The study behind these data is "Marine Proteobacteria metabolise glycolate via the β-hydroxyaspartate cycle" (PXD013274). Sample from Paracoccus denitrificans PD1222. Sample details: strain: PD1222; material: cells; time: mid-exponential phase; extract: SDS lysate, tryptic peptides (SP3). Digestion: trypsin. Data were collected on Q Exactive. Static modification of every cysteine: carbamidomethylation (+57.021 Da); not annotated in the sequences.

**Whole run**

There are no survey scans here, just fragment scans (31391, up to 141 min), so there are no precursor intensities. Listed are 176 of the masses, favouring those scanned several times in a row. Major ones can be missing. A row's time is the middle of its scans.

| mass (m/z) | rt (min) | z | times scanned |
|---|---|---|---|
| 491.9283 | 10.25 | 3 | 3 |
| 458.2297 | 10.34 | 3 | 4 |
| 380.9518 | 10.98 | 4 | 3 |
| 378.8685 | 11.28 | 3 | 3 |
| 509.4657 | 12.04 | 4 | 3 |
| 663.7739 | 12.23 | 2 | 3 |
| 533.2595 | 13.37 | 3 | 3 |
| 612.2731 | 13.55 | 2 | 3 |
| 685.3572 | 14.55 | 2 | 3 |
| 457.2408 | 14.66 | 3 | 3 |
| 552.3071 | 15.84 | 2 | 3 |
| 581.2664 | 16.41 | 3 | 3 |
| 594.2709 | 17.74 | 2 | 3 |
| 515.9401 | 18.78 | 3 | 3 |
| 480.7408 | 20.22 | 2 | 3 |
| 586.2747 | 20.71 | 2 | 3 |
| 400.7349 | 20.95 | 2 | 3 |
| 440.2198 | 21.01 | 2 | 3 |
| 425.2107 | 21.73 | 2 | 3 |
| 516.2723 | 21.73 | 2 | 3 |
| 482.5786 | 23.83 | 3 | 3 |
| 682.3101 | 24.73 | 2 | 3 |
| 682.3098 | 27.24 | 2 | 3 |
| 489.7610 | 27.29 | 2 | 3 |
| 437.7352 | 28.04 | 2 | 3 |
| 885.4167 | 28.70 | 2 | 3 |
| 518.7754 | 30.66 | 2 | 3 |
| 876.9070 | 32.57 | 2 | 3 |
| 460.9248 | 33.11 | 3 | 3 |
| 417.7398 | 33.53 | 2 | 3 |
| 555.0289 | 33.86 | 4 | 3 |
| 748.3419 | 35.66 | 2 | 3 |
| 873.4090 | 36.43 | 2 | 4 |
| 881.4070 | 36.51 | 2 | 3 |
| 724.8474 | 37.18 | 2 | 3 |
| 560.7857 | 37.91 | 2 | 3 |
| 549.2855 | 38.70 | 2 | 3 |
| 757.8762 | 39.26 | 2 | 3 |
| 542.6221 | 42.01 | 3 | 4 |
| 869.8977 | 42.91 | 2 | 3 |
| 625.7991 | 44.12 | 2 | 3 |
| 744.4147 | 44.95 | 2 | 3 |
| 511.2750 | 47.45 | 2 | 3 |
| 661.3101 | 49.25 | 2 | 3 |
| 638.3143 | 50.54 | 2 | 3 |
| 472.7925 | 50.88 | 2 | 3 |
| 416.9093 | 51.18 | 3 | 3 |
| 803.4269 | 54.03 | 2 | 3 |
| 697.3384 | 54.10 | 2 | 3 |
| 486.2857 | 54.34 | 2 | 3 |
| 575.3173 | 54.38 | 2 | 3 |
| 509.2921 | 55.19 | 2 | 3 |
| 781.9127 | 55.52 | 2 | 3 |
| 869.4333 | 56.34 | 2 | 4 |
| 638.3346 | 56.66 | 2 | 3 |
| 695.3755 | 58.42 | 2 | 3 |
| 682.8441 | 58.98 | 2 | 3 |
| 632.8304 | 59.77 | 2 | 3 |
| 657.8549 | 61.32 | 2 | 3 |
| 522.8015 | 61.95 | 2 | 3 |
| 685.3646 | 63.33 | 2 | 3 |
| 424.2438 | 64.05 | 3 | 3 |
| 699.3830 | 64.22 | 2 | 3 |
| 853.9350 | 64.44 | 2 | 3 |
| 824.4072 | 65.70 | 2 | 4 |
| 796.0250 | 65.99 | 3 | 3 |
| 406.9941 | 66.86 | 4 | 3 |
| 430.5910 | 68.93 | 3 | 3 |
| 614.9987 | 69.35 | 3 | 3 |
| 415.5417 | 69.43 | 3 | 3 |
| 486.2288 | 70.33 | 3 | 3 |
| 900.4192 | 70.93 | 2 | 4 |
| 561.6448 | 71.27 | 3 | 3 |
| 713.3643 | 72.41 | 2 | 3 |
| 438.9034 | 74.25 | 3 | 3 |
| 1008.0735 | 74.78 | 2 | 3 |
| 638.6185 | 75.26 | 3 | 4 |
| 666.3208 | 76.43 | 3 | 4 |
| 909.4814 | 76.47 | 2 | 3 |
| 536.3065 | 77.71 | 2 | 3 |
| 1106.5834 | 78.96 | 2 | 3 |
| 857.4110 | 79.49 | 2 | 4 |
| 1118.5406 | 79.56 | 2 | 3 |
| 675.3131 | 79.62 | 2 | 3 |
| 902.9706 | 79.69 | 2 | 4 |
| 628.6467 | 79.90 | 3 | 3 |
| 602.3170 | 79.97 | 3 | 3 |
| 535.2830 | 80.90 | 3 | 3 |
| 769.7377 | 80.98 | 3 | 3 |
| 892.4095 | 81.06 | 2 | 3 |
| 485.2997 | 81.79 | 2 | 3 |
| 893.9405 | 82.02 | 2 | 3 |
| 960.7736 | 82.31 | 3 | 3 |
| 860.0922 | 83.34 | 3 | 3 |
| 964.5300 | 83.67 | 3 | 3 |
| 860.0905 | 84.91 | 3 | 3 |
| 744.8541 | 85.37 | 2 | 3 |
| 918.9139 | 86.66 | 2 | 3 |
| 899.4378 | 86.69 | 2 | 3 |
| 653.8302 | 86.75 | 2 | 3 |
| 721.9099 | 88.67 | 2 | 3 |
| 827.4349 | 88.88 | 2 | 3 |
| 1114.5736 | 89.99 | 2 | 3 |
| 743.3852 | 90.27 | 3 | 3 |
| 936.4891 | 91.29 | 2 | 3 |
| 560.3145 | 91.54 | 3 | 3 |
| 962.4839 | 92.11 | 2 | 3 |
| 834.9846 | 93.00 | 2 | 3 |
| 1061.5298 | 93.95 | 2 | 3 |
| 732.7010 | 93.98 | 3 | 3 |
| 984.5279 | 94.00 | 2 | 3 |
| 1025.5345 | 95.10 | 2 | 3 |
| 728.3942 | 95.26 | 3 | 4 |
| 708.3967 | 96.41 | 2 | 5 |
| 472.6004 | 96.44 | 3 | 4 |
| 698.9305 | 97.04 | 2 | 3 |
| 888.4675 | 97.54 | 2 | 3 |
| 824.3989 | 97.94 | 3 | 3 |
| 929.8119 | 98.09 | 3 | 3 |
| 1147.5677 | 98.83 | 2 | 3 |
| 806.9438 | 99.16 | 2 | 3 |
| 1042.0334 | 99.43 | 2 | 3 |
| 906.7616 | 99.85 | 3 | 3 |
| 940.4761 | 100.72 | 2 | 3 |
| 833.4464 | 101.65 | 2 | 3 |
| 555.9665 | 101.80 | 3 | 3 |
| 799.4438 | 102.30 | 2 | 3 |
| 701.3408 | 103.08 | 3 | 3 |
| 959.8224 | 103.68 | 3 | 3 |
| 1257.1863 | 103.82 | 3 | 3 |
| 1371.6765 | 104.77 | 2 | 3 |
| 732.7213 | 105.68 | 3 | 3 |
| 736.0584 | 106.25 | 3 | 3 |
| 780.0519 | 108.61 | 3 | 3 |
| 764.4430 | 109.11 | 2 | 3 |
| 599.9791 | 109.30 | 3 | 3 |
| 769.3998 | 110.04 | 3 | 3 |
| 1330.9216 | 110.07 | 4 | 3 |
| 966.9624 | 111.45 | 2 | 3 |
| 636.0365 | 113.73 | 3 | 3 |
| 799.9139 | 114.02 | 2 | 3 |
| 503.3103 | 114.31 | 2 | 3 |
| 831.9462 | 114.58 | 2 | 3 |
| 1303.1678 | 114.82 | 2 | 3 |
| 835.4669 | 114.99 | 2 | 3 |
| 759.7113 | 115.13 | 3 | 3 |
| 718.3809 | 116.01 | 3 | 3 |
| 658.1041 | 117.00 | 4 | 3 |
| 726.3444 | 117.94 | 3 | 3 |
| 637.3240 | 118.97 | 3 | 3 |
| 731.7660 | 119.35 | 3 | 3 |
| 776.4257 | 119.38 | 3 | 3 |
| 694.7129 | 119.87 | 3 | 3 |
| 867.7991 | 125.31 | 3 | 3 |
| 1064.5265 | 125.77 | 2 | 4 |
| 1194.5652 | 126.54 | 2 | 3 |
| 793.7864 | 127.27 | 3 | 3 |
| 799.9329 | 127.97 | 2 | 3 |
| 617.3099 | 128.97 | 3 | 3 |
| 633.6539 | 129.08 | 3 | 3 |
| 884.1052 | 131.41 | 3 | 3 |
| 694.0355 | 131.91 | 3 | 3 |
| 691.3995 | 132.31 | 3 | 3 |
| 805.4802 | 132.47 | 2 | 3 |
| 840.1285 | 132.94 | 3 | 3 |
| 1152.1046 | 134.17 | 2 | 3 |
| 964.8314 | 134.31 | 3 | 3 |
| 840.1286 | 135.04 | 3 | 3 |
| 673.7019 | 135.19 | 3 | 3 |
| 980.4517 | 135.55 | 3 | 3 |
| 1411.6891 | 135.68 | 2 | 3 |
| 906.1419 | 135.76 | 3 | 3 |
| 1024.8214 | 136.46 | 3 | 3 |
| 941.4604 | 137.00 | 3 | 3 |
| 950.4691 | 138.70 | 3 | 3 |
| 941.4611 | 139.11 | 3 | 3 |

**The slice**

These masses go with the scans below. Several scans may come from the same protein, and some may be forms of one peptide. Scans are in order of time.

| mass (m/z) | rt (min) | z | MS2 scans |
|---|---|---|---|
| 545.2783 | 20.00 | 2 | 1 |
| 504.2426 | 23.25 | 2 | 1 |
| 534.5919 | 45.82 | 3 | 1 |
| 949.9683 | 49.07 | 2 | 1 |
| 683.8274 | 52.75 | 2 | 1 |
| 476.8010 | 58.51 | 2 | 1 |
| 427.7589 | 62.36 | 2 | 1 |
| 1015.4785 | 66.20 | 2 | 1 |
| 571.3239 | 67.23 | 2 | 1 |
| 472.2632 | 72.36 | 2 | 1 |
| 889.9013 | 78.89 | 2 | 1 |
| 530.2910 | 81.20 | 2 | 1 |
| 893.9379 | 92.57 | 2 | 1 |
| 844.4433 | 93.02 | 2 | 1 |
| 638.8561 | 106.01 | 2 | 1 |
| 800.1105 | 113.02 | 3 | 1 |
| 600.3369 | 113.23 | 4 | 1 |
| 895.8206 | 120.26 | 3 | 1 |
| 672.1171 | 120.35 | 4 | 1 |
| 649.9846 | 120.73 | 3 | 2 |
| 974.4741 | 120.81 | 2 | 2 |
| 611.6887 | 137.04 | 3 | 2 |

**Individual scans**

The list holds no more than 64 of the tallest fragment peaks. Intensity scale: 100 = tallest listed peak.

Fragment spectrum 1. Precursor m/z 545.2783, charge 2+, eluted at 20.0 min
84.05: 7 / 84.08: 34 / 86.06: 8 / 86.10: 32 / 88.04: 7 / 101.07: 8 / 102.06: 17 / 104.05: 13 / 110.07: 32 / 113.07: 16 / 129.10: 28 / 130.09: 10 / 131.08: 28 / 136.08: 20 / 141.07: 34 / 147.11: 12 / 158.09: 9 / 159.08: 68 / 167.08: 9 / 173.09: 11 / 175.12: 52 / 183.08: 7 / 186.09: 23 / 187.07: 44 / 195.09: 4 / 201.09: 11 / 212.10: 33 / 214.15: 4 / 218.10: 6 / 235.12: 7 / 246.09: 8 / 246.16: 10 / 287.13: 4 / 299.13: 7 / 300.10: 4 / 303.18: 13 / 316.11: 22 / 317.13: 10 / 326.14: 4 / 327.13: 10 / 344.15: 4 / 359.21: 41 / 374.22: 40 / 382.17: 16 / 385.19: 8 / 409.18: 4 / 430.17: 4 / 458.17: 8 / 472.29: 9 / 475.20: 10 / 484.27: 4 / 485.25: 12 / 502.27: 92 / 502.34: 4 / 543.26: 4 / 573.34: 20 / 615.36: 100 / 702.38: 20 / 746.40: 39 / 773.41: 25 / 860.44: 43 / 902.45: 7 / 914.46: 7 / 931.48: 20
Top candidate: GTANMIQAQR
Probability: 0.99
Peak identities:
y5: 615.36
y4: 502.27
b2: 159.08
y1: 175.12
y7: 860.44
y3: 374.22
y6: 746.40
b2-18: 141.07
b3-18: 212.10
imm. L/I: 86.10
a2: 131.08
internal-AN: 186.09
y8: 931.48
imm. M: 104.05
y2: 303.18
y4-17: 485.25
internal-TA: 173.09
b5: 475.20
internal-ANM: 317.13
b4-17: 327.13
y1-17: 158.09
b5-17: 458.17
imm. Q: 101.07
internal-NM: 246.09
imm. Q-17: 84.05
y8-17: 914.46
internal-NM-28: 218.10
b4-18: 326.14
b4: 344.15
internal-TAN: 287.13

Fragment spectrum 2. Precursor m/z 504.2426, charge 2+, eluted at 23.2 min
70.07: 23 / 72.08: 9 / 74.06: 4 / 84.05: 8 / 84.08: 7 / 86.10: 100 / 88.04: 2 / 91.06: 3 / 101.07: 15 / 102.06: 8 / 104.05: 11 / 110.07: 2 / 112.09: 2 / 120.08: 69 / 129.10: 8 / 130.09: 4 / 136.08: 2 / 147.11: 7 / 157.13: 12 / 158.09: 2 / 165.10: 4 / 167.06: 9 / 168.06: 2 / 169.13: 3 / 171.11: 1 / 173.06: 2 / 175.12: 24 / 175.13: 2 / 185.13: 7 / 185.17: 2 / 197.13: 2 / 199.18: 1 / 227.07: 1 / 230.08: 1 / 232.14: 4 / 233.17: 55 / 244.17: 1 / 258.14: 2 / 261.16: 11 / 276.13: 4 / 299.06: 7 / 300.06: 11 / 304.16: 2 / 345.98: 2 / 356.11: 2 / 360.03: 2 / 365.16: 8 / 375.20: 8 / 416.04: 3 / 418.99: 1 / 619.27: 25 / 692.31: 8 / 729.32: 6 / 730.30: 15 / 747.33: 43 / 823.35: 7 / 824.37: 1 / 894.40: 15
Top candidate: LFQDEAER
Probability: 0.99
Peak identities:
imm. L/I: 86.10
imm. F: 120.08
a2: 233.17
y6: 747.33
y5: 619.27
y1: 175.12
y6-17: 730.30
imm. Q: 101.07
y7: 894.40
b2: 261.16
y3: 375.20
y6-18^2: 365.16
imm. E: 102.06
imm. E-18: 84.05
y6-18: 729.32
internal-FQ: 276.13
imm. R-17: 112.09
imm. D: 88.04
y2: 304.16
y1-17: 158.09

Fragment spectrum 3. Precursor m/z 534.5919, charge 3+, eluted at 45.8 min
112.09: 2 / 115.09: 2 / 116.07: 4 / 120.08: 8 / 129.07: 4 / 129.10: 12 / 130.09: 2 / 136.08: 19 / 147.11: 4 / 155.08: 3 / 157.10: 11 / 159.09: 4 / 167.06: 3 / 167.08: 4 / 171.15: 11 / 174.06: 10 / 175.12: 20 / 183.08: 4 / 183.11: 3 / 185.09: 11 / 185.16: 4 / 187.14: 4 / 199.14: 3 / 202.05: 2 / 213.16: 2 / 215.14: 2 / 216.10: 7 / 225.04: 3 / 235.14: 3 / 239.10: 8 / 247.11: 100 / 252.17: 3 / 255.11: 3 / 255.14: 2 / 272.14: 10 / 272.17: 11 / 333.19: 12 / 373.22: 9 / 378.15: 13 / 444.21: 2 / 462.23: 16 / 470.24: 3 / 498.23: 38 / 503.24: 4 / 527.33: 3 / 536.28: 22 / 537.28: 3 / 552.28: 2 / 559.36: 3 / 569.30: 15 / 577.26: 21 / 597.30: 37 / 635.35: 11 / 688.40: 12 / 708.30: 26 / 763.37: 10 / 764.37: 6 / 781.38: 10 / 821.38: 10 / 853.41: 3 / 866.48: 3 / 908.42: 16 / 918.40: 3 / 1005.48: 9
Top candidate: RDPEVPSIMDEGTR
Probability: 0.99
Peak identities:
b4: 498.23
b5: 597.30
y6: 708.30
y5: 577.26
y1: 175.12
y4: 462.23
y8: 908.42
a5: 569.30
y3: 333.19
b7: 781.38
b7-18: 763.37
y7: 821.38
b2: 272.14
y9: 1005.48
b7-17: 764.37
y9^2: 503.24
b2-17: 255.11
a4: 470.24
imm. R-17: 112.09
y12^3: 444.21

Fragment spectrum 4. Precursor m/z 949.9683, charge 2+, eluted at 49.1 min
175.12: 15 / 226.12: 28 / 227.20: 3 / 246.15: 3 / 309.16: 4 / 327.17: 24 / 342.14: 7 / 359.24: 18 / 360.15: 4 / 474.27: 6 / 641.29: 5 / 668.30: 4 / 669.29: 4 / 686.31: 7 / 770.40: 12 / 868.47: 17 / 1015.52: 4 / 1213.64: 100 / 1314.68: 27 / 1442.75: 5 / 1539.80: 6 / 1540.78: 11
Top candidate: ASSNPQTPTFGTHVDLAR
Probability: 0.99
Peak identities:
y11: 1213.64
internal-PQ: 226.12
y12: 1314.68
internal-PQT: 327.17
y3: 359.24
y8: 868.47
y1: 175.12
y14^2: 770.40
b7: 686.31
b4-18: 342.14
y4: 474.27
y14: 1539.80
y13: 1442.75
b7-17: 669.29
b7-18: 668.30
b4: 360.15
y9: 1015.52
internal-PQT-18: 309.16
y2: 246.15

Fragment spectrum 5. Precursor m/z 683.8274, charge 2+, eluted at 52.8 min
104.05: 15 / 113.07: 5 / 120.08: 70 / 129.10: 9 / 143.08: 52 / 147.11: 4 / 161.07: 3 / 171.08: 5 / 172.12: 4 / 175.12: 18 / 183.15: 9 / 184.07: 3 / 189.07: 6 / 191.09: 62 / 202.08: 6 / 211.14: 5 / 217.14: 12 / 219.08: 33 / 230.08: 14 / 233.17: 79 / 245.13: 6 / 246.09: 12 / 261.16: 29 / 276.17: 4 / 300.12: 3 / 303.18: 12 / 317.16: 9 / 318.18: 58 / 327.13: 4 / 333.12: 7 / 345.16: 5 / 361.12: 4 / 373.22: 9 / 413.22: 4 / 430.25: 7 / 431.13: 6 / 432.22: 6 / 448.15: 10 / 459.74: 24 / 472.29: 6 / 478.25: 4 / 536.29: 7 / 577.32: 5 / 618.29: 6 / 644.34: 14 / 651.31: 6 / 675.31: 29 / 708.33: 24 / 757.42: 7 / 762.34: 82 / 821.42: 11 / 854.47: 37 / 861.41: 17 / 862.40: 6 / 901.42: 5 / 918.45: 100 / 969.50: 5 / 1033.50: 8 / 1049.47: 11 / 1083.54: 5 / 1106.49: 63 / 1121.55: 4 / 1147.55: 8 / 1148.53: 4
Top candidate: FLGMGVSGGEEGAR
Probability: 0.99
Peak identities:
y8: 762.34
a2: 233.17
imm. F: 120.08
y12: 1106.49
b3: 318.18
y7: 675.31
b2: 261.16
y1: 175.12
y9: 861.41
imm. M: 104.05
internal-GMG: 246.09
y3: 303.18
y11: 1049.47
y6: 618.29
internal-SGG: 202.08
internal-GM: 189.07
y4: 432.22
internal-GMGV: 345.16
internal-GM-28: 161.07
internal-SGG-18: 184.07
Looks chimeric with: SMNDPLGDM(+15.99)LTR, charge 2, m/z 683.31; its peaks: b2 219.08, y2 276.17, b3 333.12, b4 448.15, y4 536.29, y5 651.31, y6 708.33, y7 821.42, y9 1033.50

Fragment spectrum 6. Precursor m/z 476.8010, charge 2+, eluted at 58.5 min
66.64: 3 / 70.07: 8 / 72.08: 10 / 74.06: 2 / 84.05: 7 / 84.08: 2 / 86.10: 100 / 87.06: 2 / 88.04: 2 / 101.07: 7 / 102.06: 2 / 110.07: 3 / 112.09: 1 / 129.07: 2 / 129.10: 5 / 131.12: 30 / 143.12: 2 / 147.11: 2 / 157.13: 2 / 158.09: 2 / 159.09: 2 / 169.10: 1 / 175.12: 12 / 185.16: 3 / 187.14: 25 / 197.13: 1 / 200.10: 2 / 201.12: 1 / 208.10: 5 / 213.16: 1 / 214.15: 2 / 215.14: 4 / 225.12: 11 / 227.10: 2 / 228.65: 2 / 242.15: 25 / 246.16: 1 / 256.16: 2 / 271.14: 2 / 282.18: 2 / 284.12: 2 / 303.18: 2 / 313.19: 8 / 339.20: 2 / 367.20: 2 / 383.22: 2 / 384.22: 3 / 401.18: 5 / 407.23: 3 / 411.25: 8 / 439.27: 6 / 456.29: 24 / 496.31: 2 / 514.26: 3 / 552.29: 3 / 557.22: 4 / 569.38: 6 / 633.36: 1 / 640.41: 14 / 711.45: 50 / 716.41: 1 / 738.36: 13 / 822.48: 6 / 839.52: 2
Top candidate: LQAAIPALR
Probability: 0.99
Peak identities:
imm. L/I: 86.10
y7: 711.45
b2: 242.15
y4: 456.29
y6: 640.41
y1: 175.12
b2-17: 225.12
imm. P: 70.07
b3: 313.19
imm. Q: 101.07
imm. Q-17: 84.05
y5: 569.38
y8-17: 822.48
y4-17: 439.27
b4: 384.22
internal-QA: 200.10
a2: 214.15
y4^2: 228.65
b4-17: 367.20
internal-AIP: 282.18
y8: 839.52
internal-QAA: 271.14
internal-AAI: 256.16
y1-17: 158.09
imm. R-17: 112.09
internal-PA: 169.10
Looks chimeric with: RDELQSAIDGWHIAHR, charge 4, m/z 476.74; its peaks: y3 383.22, b3 401.18, b4 514.26, y5 633.36

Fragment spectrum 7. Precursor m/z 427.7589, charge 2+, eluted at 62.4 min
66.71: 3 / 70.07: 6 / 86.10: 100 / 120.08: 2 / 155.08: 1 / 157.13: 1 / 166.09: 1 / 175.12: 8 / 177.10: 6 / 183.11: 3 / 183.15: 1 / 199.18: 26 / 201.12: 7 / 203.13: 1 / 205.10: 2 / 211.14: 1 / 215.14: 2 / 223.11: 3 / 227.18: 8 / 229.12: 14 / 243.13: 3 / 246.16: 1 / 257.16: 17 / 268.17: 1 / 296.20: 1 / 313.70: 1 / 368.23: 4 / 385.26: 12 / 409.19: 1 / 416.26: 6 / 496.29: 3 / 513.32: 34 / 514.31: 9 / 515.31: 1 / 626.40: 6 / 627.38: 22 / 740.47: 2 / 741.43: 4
Top candidate: LDLPGIAR
Probability: 0.99
Peak identities:
imm. L/I: 86.10
y5: 513.32
y5^2: 257.16
b2: 229.12
y1: 175.12
a2: 201.12
y4: 416.26
imm. P: 70.07
y6: 626.40
y7: 741.43
y5-17: 496.29
internal-PG: 155.08
internal-LP-28: 183.15
internal-LPG: 268.17
y6^2: 313.70
internal-LP: 211.14
y2: 246.16

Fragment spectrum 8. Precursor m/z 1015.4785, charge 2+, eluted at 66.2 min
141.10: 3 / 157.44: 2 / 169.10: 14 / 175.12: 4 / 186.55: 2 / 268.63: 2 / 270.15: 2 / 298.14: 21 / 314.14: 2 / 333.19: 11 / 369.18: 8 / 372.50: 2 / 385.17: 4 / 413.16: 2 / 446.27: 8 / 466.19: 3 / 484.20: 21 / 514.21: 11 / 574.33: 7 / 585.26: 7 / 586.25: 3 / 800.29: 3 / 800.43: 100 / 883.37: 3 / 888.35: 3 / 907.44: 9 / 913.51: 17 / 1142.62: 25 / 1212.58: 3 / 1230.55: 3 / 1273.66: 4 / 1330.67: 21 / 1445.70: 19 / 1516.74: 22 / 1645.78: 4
Top candidate: TDPAEADGMQTLPEQLSAR
Probability: 0.99
Peak identities:
y7: 800.43
y10: 1142.62
y14: 1516.74
internal-PAE: 298.14
internal-PAEAD: 484.20
y12: 1330.67
y13: 1445.70
y8: 913.51
internal-PA: 169.10
b5: 514.21
y3: 333.19
y17^2: 907.44
y4: 446.27
internal-PAEA: 369.18
b6: 585.26
y5: 574.33
y1: 175.12
b4: 385.17
y15: 1645.78
y11: 1273.66
internal-PA-28: 141.10
b12: 1230.55
b9: 888.35
b3: 314.14
internal-DPAE: 413.16

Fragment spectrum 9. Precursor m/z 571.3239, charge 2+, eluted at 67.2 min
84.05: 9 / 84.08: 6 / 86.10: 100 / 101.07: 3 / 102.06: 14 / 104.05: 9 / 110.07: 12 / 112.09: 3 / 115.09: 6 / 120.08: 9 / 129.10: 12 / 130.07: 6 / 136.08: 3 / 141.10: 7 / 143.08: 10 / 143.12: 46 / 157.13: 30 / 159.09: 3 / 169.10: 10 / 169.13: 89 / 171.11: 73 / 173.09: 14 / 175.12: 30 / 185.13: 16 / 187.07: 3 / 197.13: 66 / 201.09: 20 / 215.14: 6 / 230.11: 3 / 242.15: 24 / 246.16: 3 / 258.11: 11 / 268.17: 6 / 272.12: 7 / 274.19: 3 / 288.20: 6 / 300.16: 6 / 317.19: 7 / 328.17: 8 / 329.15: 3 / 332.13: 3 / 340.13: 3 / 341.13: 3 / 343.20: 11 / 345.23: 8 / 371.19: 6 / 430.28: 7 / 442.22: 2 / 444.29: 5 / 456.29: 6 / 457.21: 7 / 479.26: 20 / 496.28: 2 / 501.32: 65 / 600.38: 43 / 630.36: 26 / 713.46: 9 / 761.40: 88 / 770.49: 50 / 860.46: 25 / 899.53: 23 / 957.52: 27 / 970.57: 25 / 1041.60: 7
Top candidate: IAPVMEAIAAR
Probability: 0.99
Peak identities:
imm. L/I: 86.10
y7: 761.40
y5: 501.32
y1: 175.12
a2: 157.13
y9: 957.52
y6: 630.36
y8: 860.46
y9^2: 479.26
b2: 185.13
imm. E: 102.06
imm. E-18: 84.05
imm. M: 104.05
internal-PVM: 328.17
y3: 317.19
y4: 430.28
internal-PVME: 457.21
internal-APV: 268.17
imm. R-17: 112.09
y2: 246.16
internal-MEA: 332.13
Looks chimeric with: VAAEGLVGVAVR, charge 2, m/z 570.84; its peaks: b2 171.11, b3 242.15, y2 274.19, y3 345.23, b4 371.19, y4 444.29, y6 600.38, y7 713.46, y8 770.49, y9 899.53, y10 970.57

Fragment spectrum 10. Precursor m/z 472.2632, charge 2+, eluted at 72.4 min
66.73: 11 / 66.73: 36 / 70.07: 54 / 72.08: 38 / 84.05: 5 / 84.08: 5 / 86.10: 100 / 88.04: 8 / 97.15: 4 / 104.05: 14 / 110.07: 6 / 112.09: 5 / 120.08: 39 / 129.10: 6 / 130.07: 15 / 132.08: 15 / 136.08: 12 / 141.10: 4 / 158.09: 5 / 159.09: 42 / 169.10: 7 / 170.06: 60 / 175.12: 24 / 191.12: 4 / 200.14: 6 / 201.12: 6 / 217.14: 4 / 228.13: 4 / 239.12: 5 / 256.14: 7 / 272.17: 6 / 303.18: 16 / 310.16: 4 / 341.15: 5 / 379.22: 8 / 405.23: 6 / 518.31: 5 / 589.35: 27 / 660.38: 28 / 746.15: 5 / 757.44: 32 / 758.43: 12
Top candidate: WPAALVMR
Probability: 0.99
Peak identities:
imm. L/I: 86.10
imm. P: 70.07
imm. W: 159.09
imm. V: 72.08
y7: 757.44
y6: 660.38
y5: 589.35
y1: 175.12
imm. M: 104.05
y7^2: 379.22
internal-PA: 169.10
a2: 256.14
y3: 405.23
imm. R-17: 112.09
y4: 518.31
y1-17: 158.09
internal-PA-28: 141.10

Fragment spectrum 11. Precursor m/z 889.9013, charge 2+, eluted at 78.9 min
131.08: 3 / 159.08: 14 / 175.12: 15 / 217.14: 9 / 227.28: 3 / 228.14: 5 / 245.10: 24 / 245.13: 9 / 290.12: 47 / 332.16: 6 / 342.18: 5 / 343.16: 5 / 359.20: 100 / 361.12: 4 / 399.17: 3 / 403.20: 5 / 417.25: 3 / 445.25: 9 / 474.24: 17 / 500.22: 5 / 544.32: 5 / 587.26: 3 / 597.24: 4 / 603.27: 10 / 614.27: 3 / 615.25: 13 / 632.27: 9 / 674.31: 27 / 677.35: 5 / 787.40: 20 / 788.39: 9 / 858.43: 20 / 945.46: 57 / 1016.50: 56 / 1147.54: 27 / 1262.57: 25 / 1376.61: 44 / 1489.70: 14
Top candidate: SAMLNDMASALAEDPSR
Probability: 0.90
Peak identities:
y3: 359.20
y9: 945.46
y10: 1016.50
b3: 290.12
y13: 1376.61
y6: 674.31
y11: 1147.54
y12: 1262.57
y8: 858.43
y7: 787.40
y4: 474.24
y1: 175.12
b2: 159.08
y14: 1489.70
b6-17: 615.25
y5: 603.27
internal-ML-28: 217.14
b6: 632.27
internal-ML: 245.13
b5-17: 500.22
b4: 403.20
y3-17: 342.18
internal-LND: 343.16
internal-LN: 228.14
internal-NDM: 361.12
b6-18: 614.27
a2: 131.08

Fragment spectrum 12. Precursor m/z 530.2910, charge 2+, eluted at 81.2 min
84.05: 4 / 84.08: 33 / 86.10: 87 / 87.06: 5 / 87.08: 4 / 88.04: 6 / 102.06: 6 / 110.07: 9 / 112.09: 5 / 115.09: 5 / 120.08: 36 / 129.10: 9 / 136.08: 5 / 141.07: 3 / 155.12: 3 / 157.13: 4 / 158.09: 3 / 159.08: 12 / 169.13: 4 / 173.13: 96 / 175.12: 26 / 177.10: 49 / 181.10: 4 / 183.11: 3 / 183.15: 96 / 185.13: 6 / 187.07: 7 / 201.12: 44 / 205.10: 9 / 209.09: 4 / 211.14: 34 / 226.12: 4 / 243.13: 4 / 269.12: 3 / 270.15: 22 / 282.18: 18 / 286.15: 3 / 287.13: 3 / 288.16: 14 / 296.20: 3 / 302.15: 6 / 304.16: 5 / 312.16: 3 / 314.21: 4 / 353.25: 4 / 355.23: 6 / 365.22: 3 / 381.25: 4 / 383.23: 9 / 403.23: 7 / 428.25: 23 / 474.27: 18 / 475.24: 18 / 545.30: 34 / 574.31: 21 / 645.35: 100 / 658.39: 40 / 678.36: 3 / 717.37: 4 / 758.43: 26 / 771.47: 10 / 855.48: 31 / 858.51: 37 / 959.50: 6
Top candidate: GFPIAVWNR
Probability: 0.99
Peak identities:
y5: 645.35
imm. L/I: 86.10
a2: 177.10
imm. F: 120.08
y7: 855.48
y1: 175.12
y6: 758.43
y7^2: 428.25
y4: 574.31
internal-PIA: 282.18
y3: 475.24
b2: 205.10
b3: 302.15
imm. R-17: 112.09
imm. N: 87.06
internal-PIAV: 381.25
y1-17: 158.09
Looks chimeric with: SLSILAAVER, charge 2, m/z 529.81; its peaks: b2 201.12, b3 288.16, y2 304.16, y3 403.23, y4 474.27, y5 545.30, y6 658.39, y7 771.47, y8 858.51

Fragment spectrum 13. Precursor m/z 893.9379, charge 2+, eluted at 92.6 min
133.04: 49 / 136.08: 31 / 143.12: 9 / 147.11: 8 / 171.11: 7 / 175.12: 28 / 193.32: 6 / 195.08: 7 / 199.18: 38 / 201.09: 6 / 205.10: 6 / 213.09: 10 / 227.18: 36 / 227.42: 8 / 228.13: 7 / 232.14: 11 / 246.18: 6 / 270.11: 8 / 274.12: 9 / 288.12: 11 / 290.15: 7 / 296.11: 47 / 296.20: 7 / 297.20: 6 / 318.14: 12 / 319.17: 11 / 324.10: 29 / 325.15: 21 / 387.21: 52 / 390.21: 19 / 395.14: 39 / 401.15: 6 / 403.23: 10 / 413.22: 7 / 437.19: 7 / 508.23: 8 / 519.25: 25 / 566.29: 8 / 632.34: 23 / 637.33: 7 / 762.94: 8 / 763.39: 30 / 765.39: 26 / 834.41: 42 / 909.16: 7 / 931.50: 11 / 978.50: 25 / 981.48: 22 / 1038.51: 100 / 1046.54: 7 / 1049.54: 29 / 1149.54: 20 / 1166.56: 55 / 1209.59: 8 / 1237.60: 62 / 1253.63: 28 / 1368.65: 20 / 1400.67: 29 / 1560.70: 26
Top candidate: ILCYAQGFAMIEASGR
Probability: 0.99
Peak identities:
y10: 1038.51
y12: 1237.60
y11: 1166.56
b3: 387.21
imm. C(cam): 133.04
internal-CY-28: 296.11
y8: 834.41
internal-CYA: 395.14
a2: 199.18
b2: 227.18
imm. Y: 136.08
y13: 1400.67
internal-CY: 324.10
y1: 175.12
y14: 1560.70
y5: 519.25
y6: 632.34
y9: 981.48
y11-17: 1149.54
y4: 390.21
y3: 319.17
y2: 232.14
internal-LC: 274.12
internal-LCYA: 508.23
internal-LCY: 437.19
internal-EA: 201.09
internal-GF: 205.10
Looks chimeric with: ETGMDGFANVQAYLDR, charge 2, m/z 893.90; its peaks: b3 288.12, y2 290.15, y3 403.23, y4 566.29, y5 637.33, y6 765.39, y8 978.50, y9 1049.54, y11 1253.63

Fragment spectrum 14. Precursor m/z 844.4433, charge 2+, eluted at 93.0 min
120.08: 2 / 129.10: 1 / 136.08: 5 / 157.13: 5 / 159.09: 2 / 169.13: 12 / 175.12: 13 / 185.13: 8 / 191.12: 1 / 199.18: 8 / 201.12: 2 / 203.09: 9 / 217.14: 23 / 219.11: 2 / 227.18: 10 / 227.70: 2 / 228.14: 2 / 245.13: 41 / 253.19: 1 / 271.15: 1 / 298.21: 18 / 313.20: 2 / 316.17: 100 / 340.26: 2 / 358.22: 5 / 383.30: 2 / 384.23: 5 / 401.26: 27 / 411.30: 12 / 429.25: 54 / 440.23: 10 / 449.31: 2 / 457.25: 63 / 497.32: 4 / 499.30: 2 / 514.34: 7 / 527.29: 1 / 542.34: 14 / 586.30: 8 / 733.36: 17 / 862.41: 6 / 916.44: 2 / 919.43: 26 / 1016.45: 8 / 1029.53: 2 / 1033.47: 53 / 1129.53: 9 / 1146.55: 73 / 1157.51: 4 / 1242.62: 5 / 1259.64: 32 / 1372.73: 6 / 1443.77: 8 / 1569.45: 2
Top candidate: IMALIINGEFEPGQR
Probability: 0.99
Peak identities:
b3: 316.17
y10: 1146.55
y4: 457.25
b4: 429.25
y9: 1033.47
b2: 245.13
y11: 1259.64
a4: 401.26
y8: 919.43
a2: 217.14
internal-ALI: 298.21
y6: 733.36
b5: 542.34
y1: 175.12
internal-ALII: 411.30
y4-17: 440.23
internal-LI: 227.18
y10-17: 1129.53
internal-MA: 203.09
internal-AL: 185.13
internal-LI-28: 199.18
y9-17: 1016.45
y13: 1443.77
y5: 586.30
a5: 514.34
y12: 1372.73
y7: 862.41
y11-17: 1242.62
internal-AL-28: 157.13
imm. F: 120.08
internal-IN: 228.14
internal-LII: 340.26

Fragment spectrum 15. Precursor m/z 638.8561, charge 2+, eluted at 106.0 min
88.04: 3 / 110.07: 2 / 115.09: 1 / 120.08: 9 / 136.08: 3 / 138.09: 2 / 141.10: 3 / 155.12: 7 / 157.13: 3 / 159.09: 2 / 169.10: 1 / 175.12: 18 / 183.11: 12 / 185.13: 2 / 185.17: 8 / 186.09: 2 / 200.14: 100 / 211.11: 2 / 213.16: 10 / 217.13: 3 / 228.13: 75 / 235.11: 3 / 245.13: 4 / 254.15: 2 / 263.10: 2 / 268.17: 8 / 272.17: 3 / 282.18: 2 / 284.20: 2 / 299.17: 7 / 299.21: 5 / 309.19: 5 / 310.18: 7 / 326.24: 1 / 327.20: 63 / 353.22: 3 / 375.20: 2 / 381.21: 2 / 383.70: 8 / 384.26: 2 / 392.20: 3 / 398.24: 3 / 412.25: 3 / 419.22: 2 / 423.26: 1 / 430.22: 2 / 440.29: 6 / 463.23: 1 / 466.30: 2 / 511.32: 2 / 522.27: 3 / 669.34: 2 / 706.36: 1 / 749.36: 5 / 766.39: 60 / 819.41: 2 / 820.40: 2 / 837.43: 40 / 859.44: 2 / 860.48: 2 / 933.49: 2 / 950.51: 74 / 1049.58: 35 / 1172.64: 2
Top candidate: NLVLAPFFAER
Probability: 0.99
Peak identities:
a2: 200.14
b2: 228.13
y8: 950.51
b3: 327.20
y6: 766.39
y7: 837.43
y9: 1049.58
y1: 175.12
internal-LV: 213.16
imm. F: 120.08
y6^2: 383.70
internal-LV-28: 185.17
b3-17: 310.18
b4: 440.29
a3: 299.21
b3-18: 309.19
y6-17: 749.36
internal-PF: 245.13
internal-AP-28: 141.10
internal-PF-28: 217.13
internal-LA-28: 157.13
y4: 522.27
internal-PFF: 392.20
internal-LA: 185.13
y5: 669.34
b2-17: 211.11
internal-VLA: 284.20
y3: 375.20
internal-LAP: 282.18
y7-18: 819.41
b5: 511.32
y7^2: 419.22
y7-17: 820.40
y8-17: 933.49
internal-APFF: 463.23
internal-AP: 169.10
b4-17: 423.26
internal-LVL: 326.24

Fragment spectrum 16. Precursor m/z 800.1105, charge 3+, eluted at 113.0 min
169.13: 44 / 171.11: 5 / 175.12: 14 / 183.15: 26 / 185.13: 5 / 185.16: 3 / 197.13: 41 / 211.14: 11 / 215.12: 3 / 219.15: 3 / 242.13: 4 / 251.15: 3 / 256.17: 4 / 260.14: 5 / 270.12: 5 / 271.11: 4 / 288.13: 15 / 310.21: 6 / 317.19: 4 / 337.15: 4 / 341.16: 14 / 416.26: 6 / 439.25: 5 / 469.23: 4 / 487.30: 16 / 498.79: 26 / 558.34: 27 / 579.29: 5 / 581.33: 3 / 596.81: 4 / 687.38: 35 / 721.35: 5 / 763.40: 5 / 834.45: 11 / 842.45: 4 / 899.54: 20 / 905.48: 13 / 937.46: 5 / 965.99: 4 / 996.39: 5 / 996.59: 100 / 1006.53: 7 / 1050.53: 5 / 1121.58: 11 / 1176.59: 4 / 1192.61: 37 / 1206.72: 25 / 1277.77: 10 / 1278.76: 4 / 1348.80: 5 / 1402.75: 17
Top candidate: WTAIEAQHLAAPIPVIEAAVAAR
Probability: 0.99
Peak identities:
y10: 996.59
internal-PV-28: 169.13
internal-PV: 197.13
b11: 1192.61
y7: 687.38
y6: 558.34
y10^2: 498.79
internal-PI-28: 183.15
y12: 1206.72
y9: 899.54
b13: 1402.75
y5: 487.30
b2: 288.13
y1: 175.12
b3-18: 341.16
b10: 1121.58
internal-PI: 211.14
y13: 1277.77
internal-IPV: 310.21
y4: 416.26
a2: 260.14
y14: 1348.80
internal-AI: 185.13
b9: 1050.53
internal-AV: 171.11
b8: 937.46
b2-18: 270.12
internal-PVIE: 439.25
b11^2: 596.81
y3: 317.19
internal-LAA: 256.17
b8^2: 469.23
internal-PVIEAA: 581.33
internal-HL: 251.15

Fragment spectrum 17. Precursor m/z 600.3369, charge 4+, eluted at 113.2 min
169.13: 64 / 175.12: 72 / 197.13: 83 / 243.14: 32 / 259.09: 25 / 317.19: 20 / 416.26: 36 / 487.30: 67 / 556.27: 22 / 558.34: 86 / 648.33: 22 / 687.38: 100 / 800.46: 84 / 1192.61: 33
The same neutral mass as scan 16, at another charge and at about the same time. The peaks in common include scan 16's b11, y1, y3, y4, y5, y6 and y7.
Top candidate: WTAIEAQHLAAPIPVIEAAVAAR
Probability: 0.90
Peak identities:
y7: 687.38
y6: 558.34
y8: 800.46
internal-PV: 197.13
y1: 175.12
y5: 487.30
internal-PV-28: 169.13
y4: 416.26
b11: 1192.61
internal-IE: 243.14
y3: 317.19

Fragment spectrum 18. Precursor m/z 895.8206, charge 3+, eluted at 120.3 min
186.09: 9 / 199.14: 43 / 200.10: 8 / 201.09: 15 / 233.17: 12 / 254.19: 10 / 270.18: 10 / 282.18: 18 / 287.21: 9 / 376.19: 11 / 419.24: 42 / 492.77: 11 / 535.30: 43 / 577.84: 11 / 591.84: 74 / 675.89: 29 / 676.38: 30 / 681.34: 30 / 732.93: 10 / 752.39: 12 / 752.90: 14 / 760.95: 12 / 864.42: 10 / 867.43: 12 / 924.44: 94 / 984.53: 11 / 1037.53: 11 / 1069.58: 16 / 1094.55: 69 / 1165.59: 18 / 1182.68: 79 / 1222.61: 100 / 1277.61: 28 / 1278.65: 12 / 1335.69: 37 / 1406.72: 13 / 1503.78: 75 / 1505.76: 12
Top candidate: VVAQGVLHGHALPALGAGLGWFDLMR
Probability: 0.99
Peak identities:
y11: 1222.61
y7: 924.44
b12: 1182.68
y14: 1503.78
b12^2: 591.84
y9: 1094.55
b11^2: 535.30
b2: 199.14
y3: 419.24
y12: 1335.69
b14^2 13C: 676.38
y5: 681.34
b14^2: 675.89
y10: 1165.59
internal-ALP: 282.18
b11: 1069.58
y14^2 13C: 752.90
y13: 1406.72
y14^2: 752.39
b16^2: 760.95
y6: 867.43
internal-FDL: 376.19
y8: 1037.53
b3: 270.18
internal-QG: 186.09
internal-AQ: 200.10

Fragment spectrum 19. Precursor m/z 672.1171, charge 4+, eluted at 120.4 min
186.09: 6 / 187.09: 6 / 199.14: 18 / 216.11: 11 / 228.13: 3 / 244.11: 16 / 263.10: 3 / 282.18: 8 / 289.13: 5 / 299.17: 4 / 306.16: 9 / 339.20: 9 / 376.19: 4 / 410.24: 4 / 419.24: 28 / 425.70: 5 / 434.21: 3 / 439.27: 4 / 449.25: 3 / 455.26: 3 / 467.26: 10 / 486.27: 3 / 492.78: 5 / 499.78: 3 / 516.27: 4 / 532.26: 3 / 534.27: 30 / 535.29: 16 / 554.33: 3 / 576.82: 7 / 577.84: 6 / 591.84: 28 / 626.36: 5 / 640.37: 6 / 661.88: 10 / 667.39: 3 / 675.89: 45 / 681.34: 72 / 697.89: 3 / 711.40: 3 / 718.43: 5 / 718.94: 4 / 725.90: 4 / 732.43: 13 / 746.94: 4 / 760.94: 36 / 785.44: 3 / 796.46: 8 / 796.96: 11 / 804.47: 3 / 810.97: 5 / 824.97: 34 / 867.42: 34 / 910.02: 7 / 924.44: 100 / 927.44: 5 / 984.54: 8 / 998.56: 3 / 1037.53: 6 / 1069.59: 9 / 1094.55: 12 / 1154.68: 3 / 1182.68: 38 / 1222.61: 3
Same neutral mass as scan 18, at another charge and at about the same time. Recurring here: scan 18's b16^2, y3, y5, y6, y7, y8, y9 and y11.
Top candidate: VVAQGVLHGHALPALGAGLGWFDLMR
Probability: 0.99
Peak identities:
y7: 924.44
y5: 681.34
b14^2: 675.89
b12: 1182.68
b16^2: 760.94
b18^2: 824.97
y6: 867.42
y4: 534.27
b12^2: 591.84
y3: 419.24
b2: 199.14
internal-GW: 244.11
b15^2: 732.43
y9: 1094.55
b17^2 13C: 796.96
internal-GW-28: 216.11
internal-PALGAG: 467.26
b11: 1069.59
y2: 306.16
internal-PALG: 339.20
b17^2: 796.46
internal-ALP: 282.18
b20^2: 910.02
b13^2: 640.37
y8: 1037.53
internal-QG: 186.09
y6-17^2: 425.70
y2-17: 289.13
internal-FDL: 376.19
internal-PALGA: 410.24
internal-VAQ: 299.17
y6^2: 434.21
b10^2: 499.78
b10: 998.56
b8: 804.47
internal-GLG: 228.13
y11: 1222.61
b6: 554.33
internal-FD: 263.10
a12: 1154.68
b5: 455.26

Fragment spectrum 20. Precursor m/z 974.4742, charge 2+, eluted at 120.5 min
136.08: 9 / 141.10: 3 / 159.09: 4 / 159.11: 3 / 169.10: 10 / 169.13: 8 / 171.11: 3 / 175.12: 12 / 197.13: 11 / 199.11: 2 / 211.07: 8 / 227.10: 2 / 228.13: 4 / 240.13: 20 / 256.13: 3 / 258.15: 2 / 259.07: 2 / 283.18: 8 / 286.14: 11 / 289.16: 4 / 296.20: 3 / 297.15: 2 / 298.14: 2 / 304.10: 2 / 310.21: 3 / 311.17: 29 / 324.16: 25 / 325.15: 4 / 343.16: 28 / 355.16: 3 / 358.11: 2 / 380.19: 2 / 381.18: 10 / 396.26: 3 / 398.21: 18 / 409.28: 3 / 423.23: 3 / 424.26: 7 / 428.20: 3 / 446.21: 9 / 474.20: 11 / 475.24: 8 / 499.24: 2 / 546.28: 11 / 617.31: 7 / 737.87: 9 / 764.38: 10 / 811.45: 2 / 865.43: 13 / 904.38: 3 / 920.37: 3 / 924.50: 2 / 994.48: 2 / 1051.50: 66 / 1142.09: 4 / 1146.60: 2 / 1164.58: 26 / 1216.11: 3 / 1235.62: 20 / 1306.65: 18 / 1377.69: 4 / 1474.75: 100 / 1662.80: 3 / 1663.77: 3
Top candidate: DGLGMPAAAIGETFAAWNR
Probability: 0.99
Peak identities:
y14: 1474.75
y9: 1051.50
internal-PAAA: 311.17
b4: 343.16
y10: 1164.58
internal-PAA: 240.13
y11: 1235.62
y12: 1306.65
y7: 865.43
y1: 175.12
b3: 286.14
y4: 546.28
b5: 474.20
internal-PA: 169.10
y6: 764.38
y14^2: 737.87
a5: 446.21
y3: 475.24
y5: 617.31
internal-PAAAI: 424.26
imm. W: 159.09
y13: 1377.69
y2: 289.16
internal-GLG: 228.13
b4-18: 325.15
internal-GL: 171.11
internal-PA-28: 141.10
y16: 1662.80
y8: 994.48
a3: 258.15

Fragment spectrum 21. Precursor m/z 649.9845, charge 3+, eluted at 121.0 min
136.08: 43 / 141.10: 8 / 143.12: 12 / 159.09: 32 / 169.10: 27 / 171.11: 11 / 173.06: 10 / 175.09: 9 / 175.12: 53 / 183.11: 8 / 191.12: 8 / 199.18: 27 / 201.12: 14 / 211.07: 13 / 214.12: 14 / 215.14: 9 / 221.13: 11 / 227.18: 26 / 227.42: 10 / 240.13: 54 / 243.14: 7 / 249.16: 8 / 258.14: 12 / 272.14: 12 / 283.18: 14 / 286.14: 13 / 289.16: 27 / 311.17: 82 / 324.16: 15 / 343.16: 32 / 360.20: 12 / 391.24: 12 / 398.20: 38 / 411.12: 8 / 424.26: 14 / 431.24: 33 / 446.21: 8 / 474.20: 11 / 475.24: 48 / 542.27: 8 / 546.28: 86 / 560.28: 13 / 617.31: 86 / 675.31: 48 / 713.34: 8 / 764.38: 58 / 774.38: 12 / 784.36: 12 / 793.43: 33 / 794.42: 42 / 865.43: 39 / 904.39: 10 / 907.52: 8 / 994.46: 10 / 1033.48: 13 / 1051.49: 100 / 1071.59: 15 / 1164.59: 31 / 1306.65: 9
The same neutral mass as scan 20, in a different charge state and at about the same time. Shared peaks include that scan's y4, y5, y6, y7, y8, y9, y10 and y12.
Top candidate: DGLGMPAAAIGETFAAWNR
Probability: 0.99
Peak identities:
y9: 1051.49
y4: 546.28
y5: 617.31
internal-PAAA: 311.17
y6: 764.38
internal-PAA: 240.13
y1: 175.12
y3: 475.24
y7: 865.43
imm. W: 159.09
b4: 343.16
y10: 1164.59
y2: 289.16
internal-PA: 169.10
internal-AAA: 214.12
internal-PAAAI: 424.26
y9-18: 1033.48
b3: 286.14
a3: 258.14
internal-GL-28: 143.12
y2-17: 272.14
b9: 784.36
internal-GL: 171.11
b5: 474.20
y8: 994.46
b2: 173.06
y12: 1306.65
internal-PA-28: 141.10
a5: 446.21

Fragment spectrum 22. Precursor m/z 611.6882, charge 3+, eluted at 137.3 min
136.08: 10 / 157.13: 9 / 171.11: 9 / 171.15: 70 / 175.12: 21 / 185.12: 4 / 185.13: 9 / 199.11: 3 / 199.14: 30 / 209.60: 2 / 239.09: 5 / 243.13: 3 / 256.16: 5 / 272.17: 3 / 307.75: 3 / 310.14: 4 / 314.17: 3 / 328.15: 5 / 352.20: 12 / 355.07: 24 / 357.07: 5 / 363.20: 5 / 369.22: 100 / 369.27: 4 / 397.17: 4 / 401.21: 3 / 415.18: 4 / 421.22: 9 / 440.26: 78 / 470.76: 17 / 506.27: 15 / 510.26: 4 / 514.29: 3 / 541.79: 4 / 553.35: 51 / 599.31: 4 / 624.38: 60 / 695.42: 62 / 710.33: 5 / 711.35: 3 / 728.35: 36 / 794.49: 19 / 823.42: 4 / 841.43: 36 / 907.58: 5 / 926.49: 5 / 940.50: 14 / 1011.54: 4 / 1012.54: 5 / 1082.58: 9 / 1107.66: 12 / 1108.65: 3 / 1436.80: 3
Top candidate: VVPTESLAELVAAIAPPR
Probability: 0.99
Peak identities:
y3: 369.22
y4: 440.26
a2: 171.15
y7: 695.42
y6: 624.38
y5: 553.35
b2: 199.14
y1: 175.12
y8: 794.49
y11: 1107.66
y3-17: 352.20
internal-VA: 171.11
internal-LA-28: 157.13
internal-LA: 185.13
internal-PTE: 328.15
internal-AAI: 256.16
b9: 926.49
y9: 907.58
internal-PTESLA: 599.31
y3^2: 185.12
internal-PTE-18: 310.14
internal-PTES: 415.18
y2: 272.17
y14: 1436.80
internal-ESLA: 401.21
internal-PT: 199.11
internal-EL: 243.13
internal-LAE: 314.17

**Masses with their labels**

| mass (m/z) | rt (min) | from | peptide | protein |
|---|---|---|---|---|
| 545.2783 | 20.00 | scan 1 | GTANMIQAQR | 6-phosphogluconate dehydrogenase, decarboxylating (A1B4N7) |
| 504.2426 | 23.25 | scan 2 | LFQDEAER | Transcriptional regulator, GntR family (A1BC11) |
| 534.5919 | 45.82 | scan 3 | RDPEVPSIMDEGTR | Transcriptional regulator, GntR family (A1BC11) |
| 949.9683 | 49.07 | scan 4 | ASSNPQTPTFGTHVDLAR | Transcriptional regulator, GntR family (A1BC11) |
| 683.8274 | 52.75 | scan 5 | FLGMGVSGGEEGAR | 6-phosphogluconate dehydrogenase, decarboxylating (A1B4N7) |
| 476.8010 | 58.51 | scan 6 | LQAAIPALR | 6-phosphogluconate dehydrogenase, decarboxylating (A1B4N7) |
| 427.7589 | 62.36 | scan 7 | LDLPGIAR | 6-phosphogluconate dehydrogenase, decarboxylating (A1B4N7) |
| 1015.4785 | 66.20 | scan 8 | TDPAEADGMQTLPEQLSAR | Transcriptional regulator, GntR family (A1BC11) |
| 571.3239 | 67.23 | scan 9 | IAPVMEAIAAR | 6-phosphogluconate dehydrogenase, decarboxylating (A1B4N7) |
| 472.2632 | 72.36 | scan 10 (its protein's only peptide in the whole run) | WPAALVMR | cobB (rests on one peptide) |
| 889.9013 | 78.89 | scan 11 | SAMLNDMASALAEDPSR | 6-phosphogluconate dehydrogenase, decarboxylating (A1B4N7) |
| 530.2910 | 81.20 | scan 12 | GFPIAVWNR | 6-phosphogluconate dehydrogenase, decarboxylating (A1B4N7) |
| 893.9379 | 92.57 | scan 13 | ILCYAQGFAMIEASGR | 6-phosphogluconate dehydrogenase, decarboxylating (A1B4N7) |
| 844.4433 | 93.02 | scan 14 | IMALIINGEFEPGQR | Transcriptional regulator, GntR family (A1BC11) |
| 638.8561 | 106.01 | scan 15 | NLVLAPFFAER | 6-phosphogluconate dehydrogenase, decarboxylating (A1B4N7) |
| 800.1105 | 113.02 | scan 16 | WTAIEAQHLAAPIPVIEAAVAAR | 6-phosphogluconate dehydrogenase, decarboxylating (A1B4N7) |
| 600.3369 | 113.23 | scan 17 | WTAIEAQHLAAPIPVIEAAVAAR | 6-phosphogluconate dehydrogenase, decarboxylating (A1B4N7) |
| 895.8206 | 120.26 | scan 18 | VVAQGVLHGHALPALGAGLGWFDLMR | 6-phosphogluconate dehydrogenase, decarboxylating (A1B4N7) |
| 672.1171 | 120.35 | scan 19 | VVAQGVLHGHALPALGAGLGWFDLMR | 6-phosphogluconate dehydrogenase, decarboxylating (A1B4N7) |
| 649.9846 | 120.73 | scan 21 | DGLGMPAAAIGETFAAWNR | 6-phosphogluconate dehydrogenase, decarboxylating (A1B4N7) |
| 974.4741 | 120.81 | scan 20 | DGLGMPAAAIGETFAAWNR | 6-phosphogluconate dehydrogenase, decarboxylating (A1B4N7) |
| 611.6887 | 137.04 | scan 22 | VVPTESLAELVAAIAPPR | 6-phosphogluconate dehydrogenase, decarboxylating (A1B4N7) |

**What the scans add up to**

- Scans 1, 5, 6, 7, 9, 11, 12, 13, 15, 16, 17, 18, 19, 20, 21 and 22: 13 peptides of 6-phosphogluconate dehydrogenase, decarboxylating (Pden_2393, A1B4N7). These scans cover residues 26-34, 53-70, 122-135, 152-162, 206-224, 266-288, 327-342, 348-355, 365-401, 403-428 and 432-441 of its 466 residues.
- Scans 2, 3, 4, 8 and 14: 5 peptides of Transcriptional regulator, GntR family (Pden_4995, A1BC11). These scans cover residues 5-22, 26-59, 129-142 and 194-201 of its 254 residues.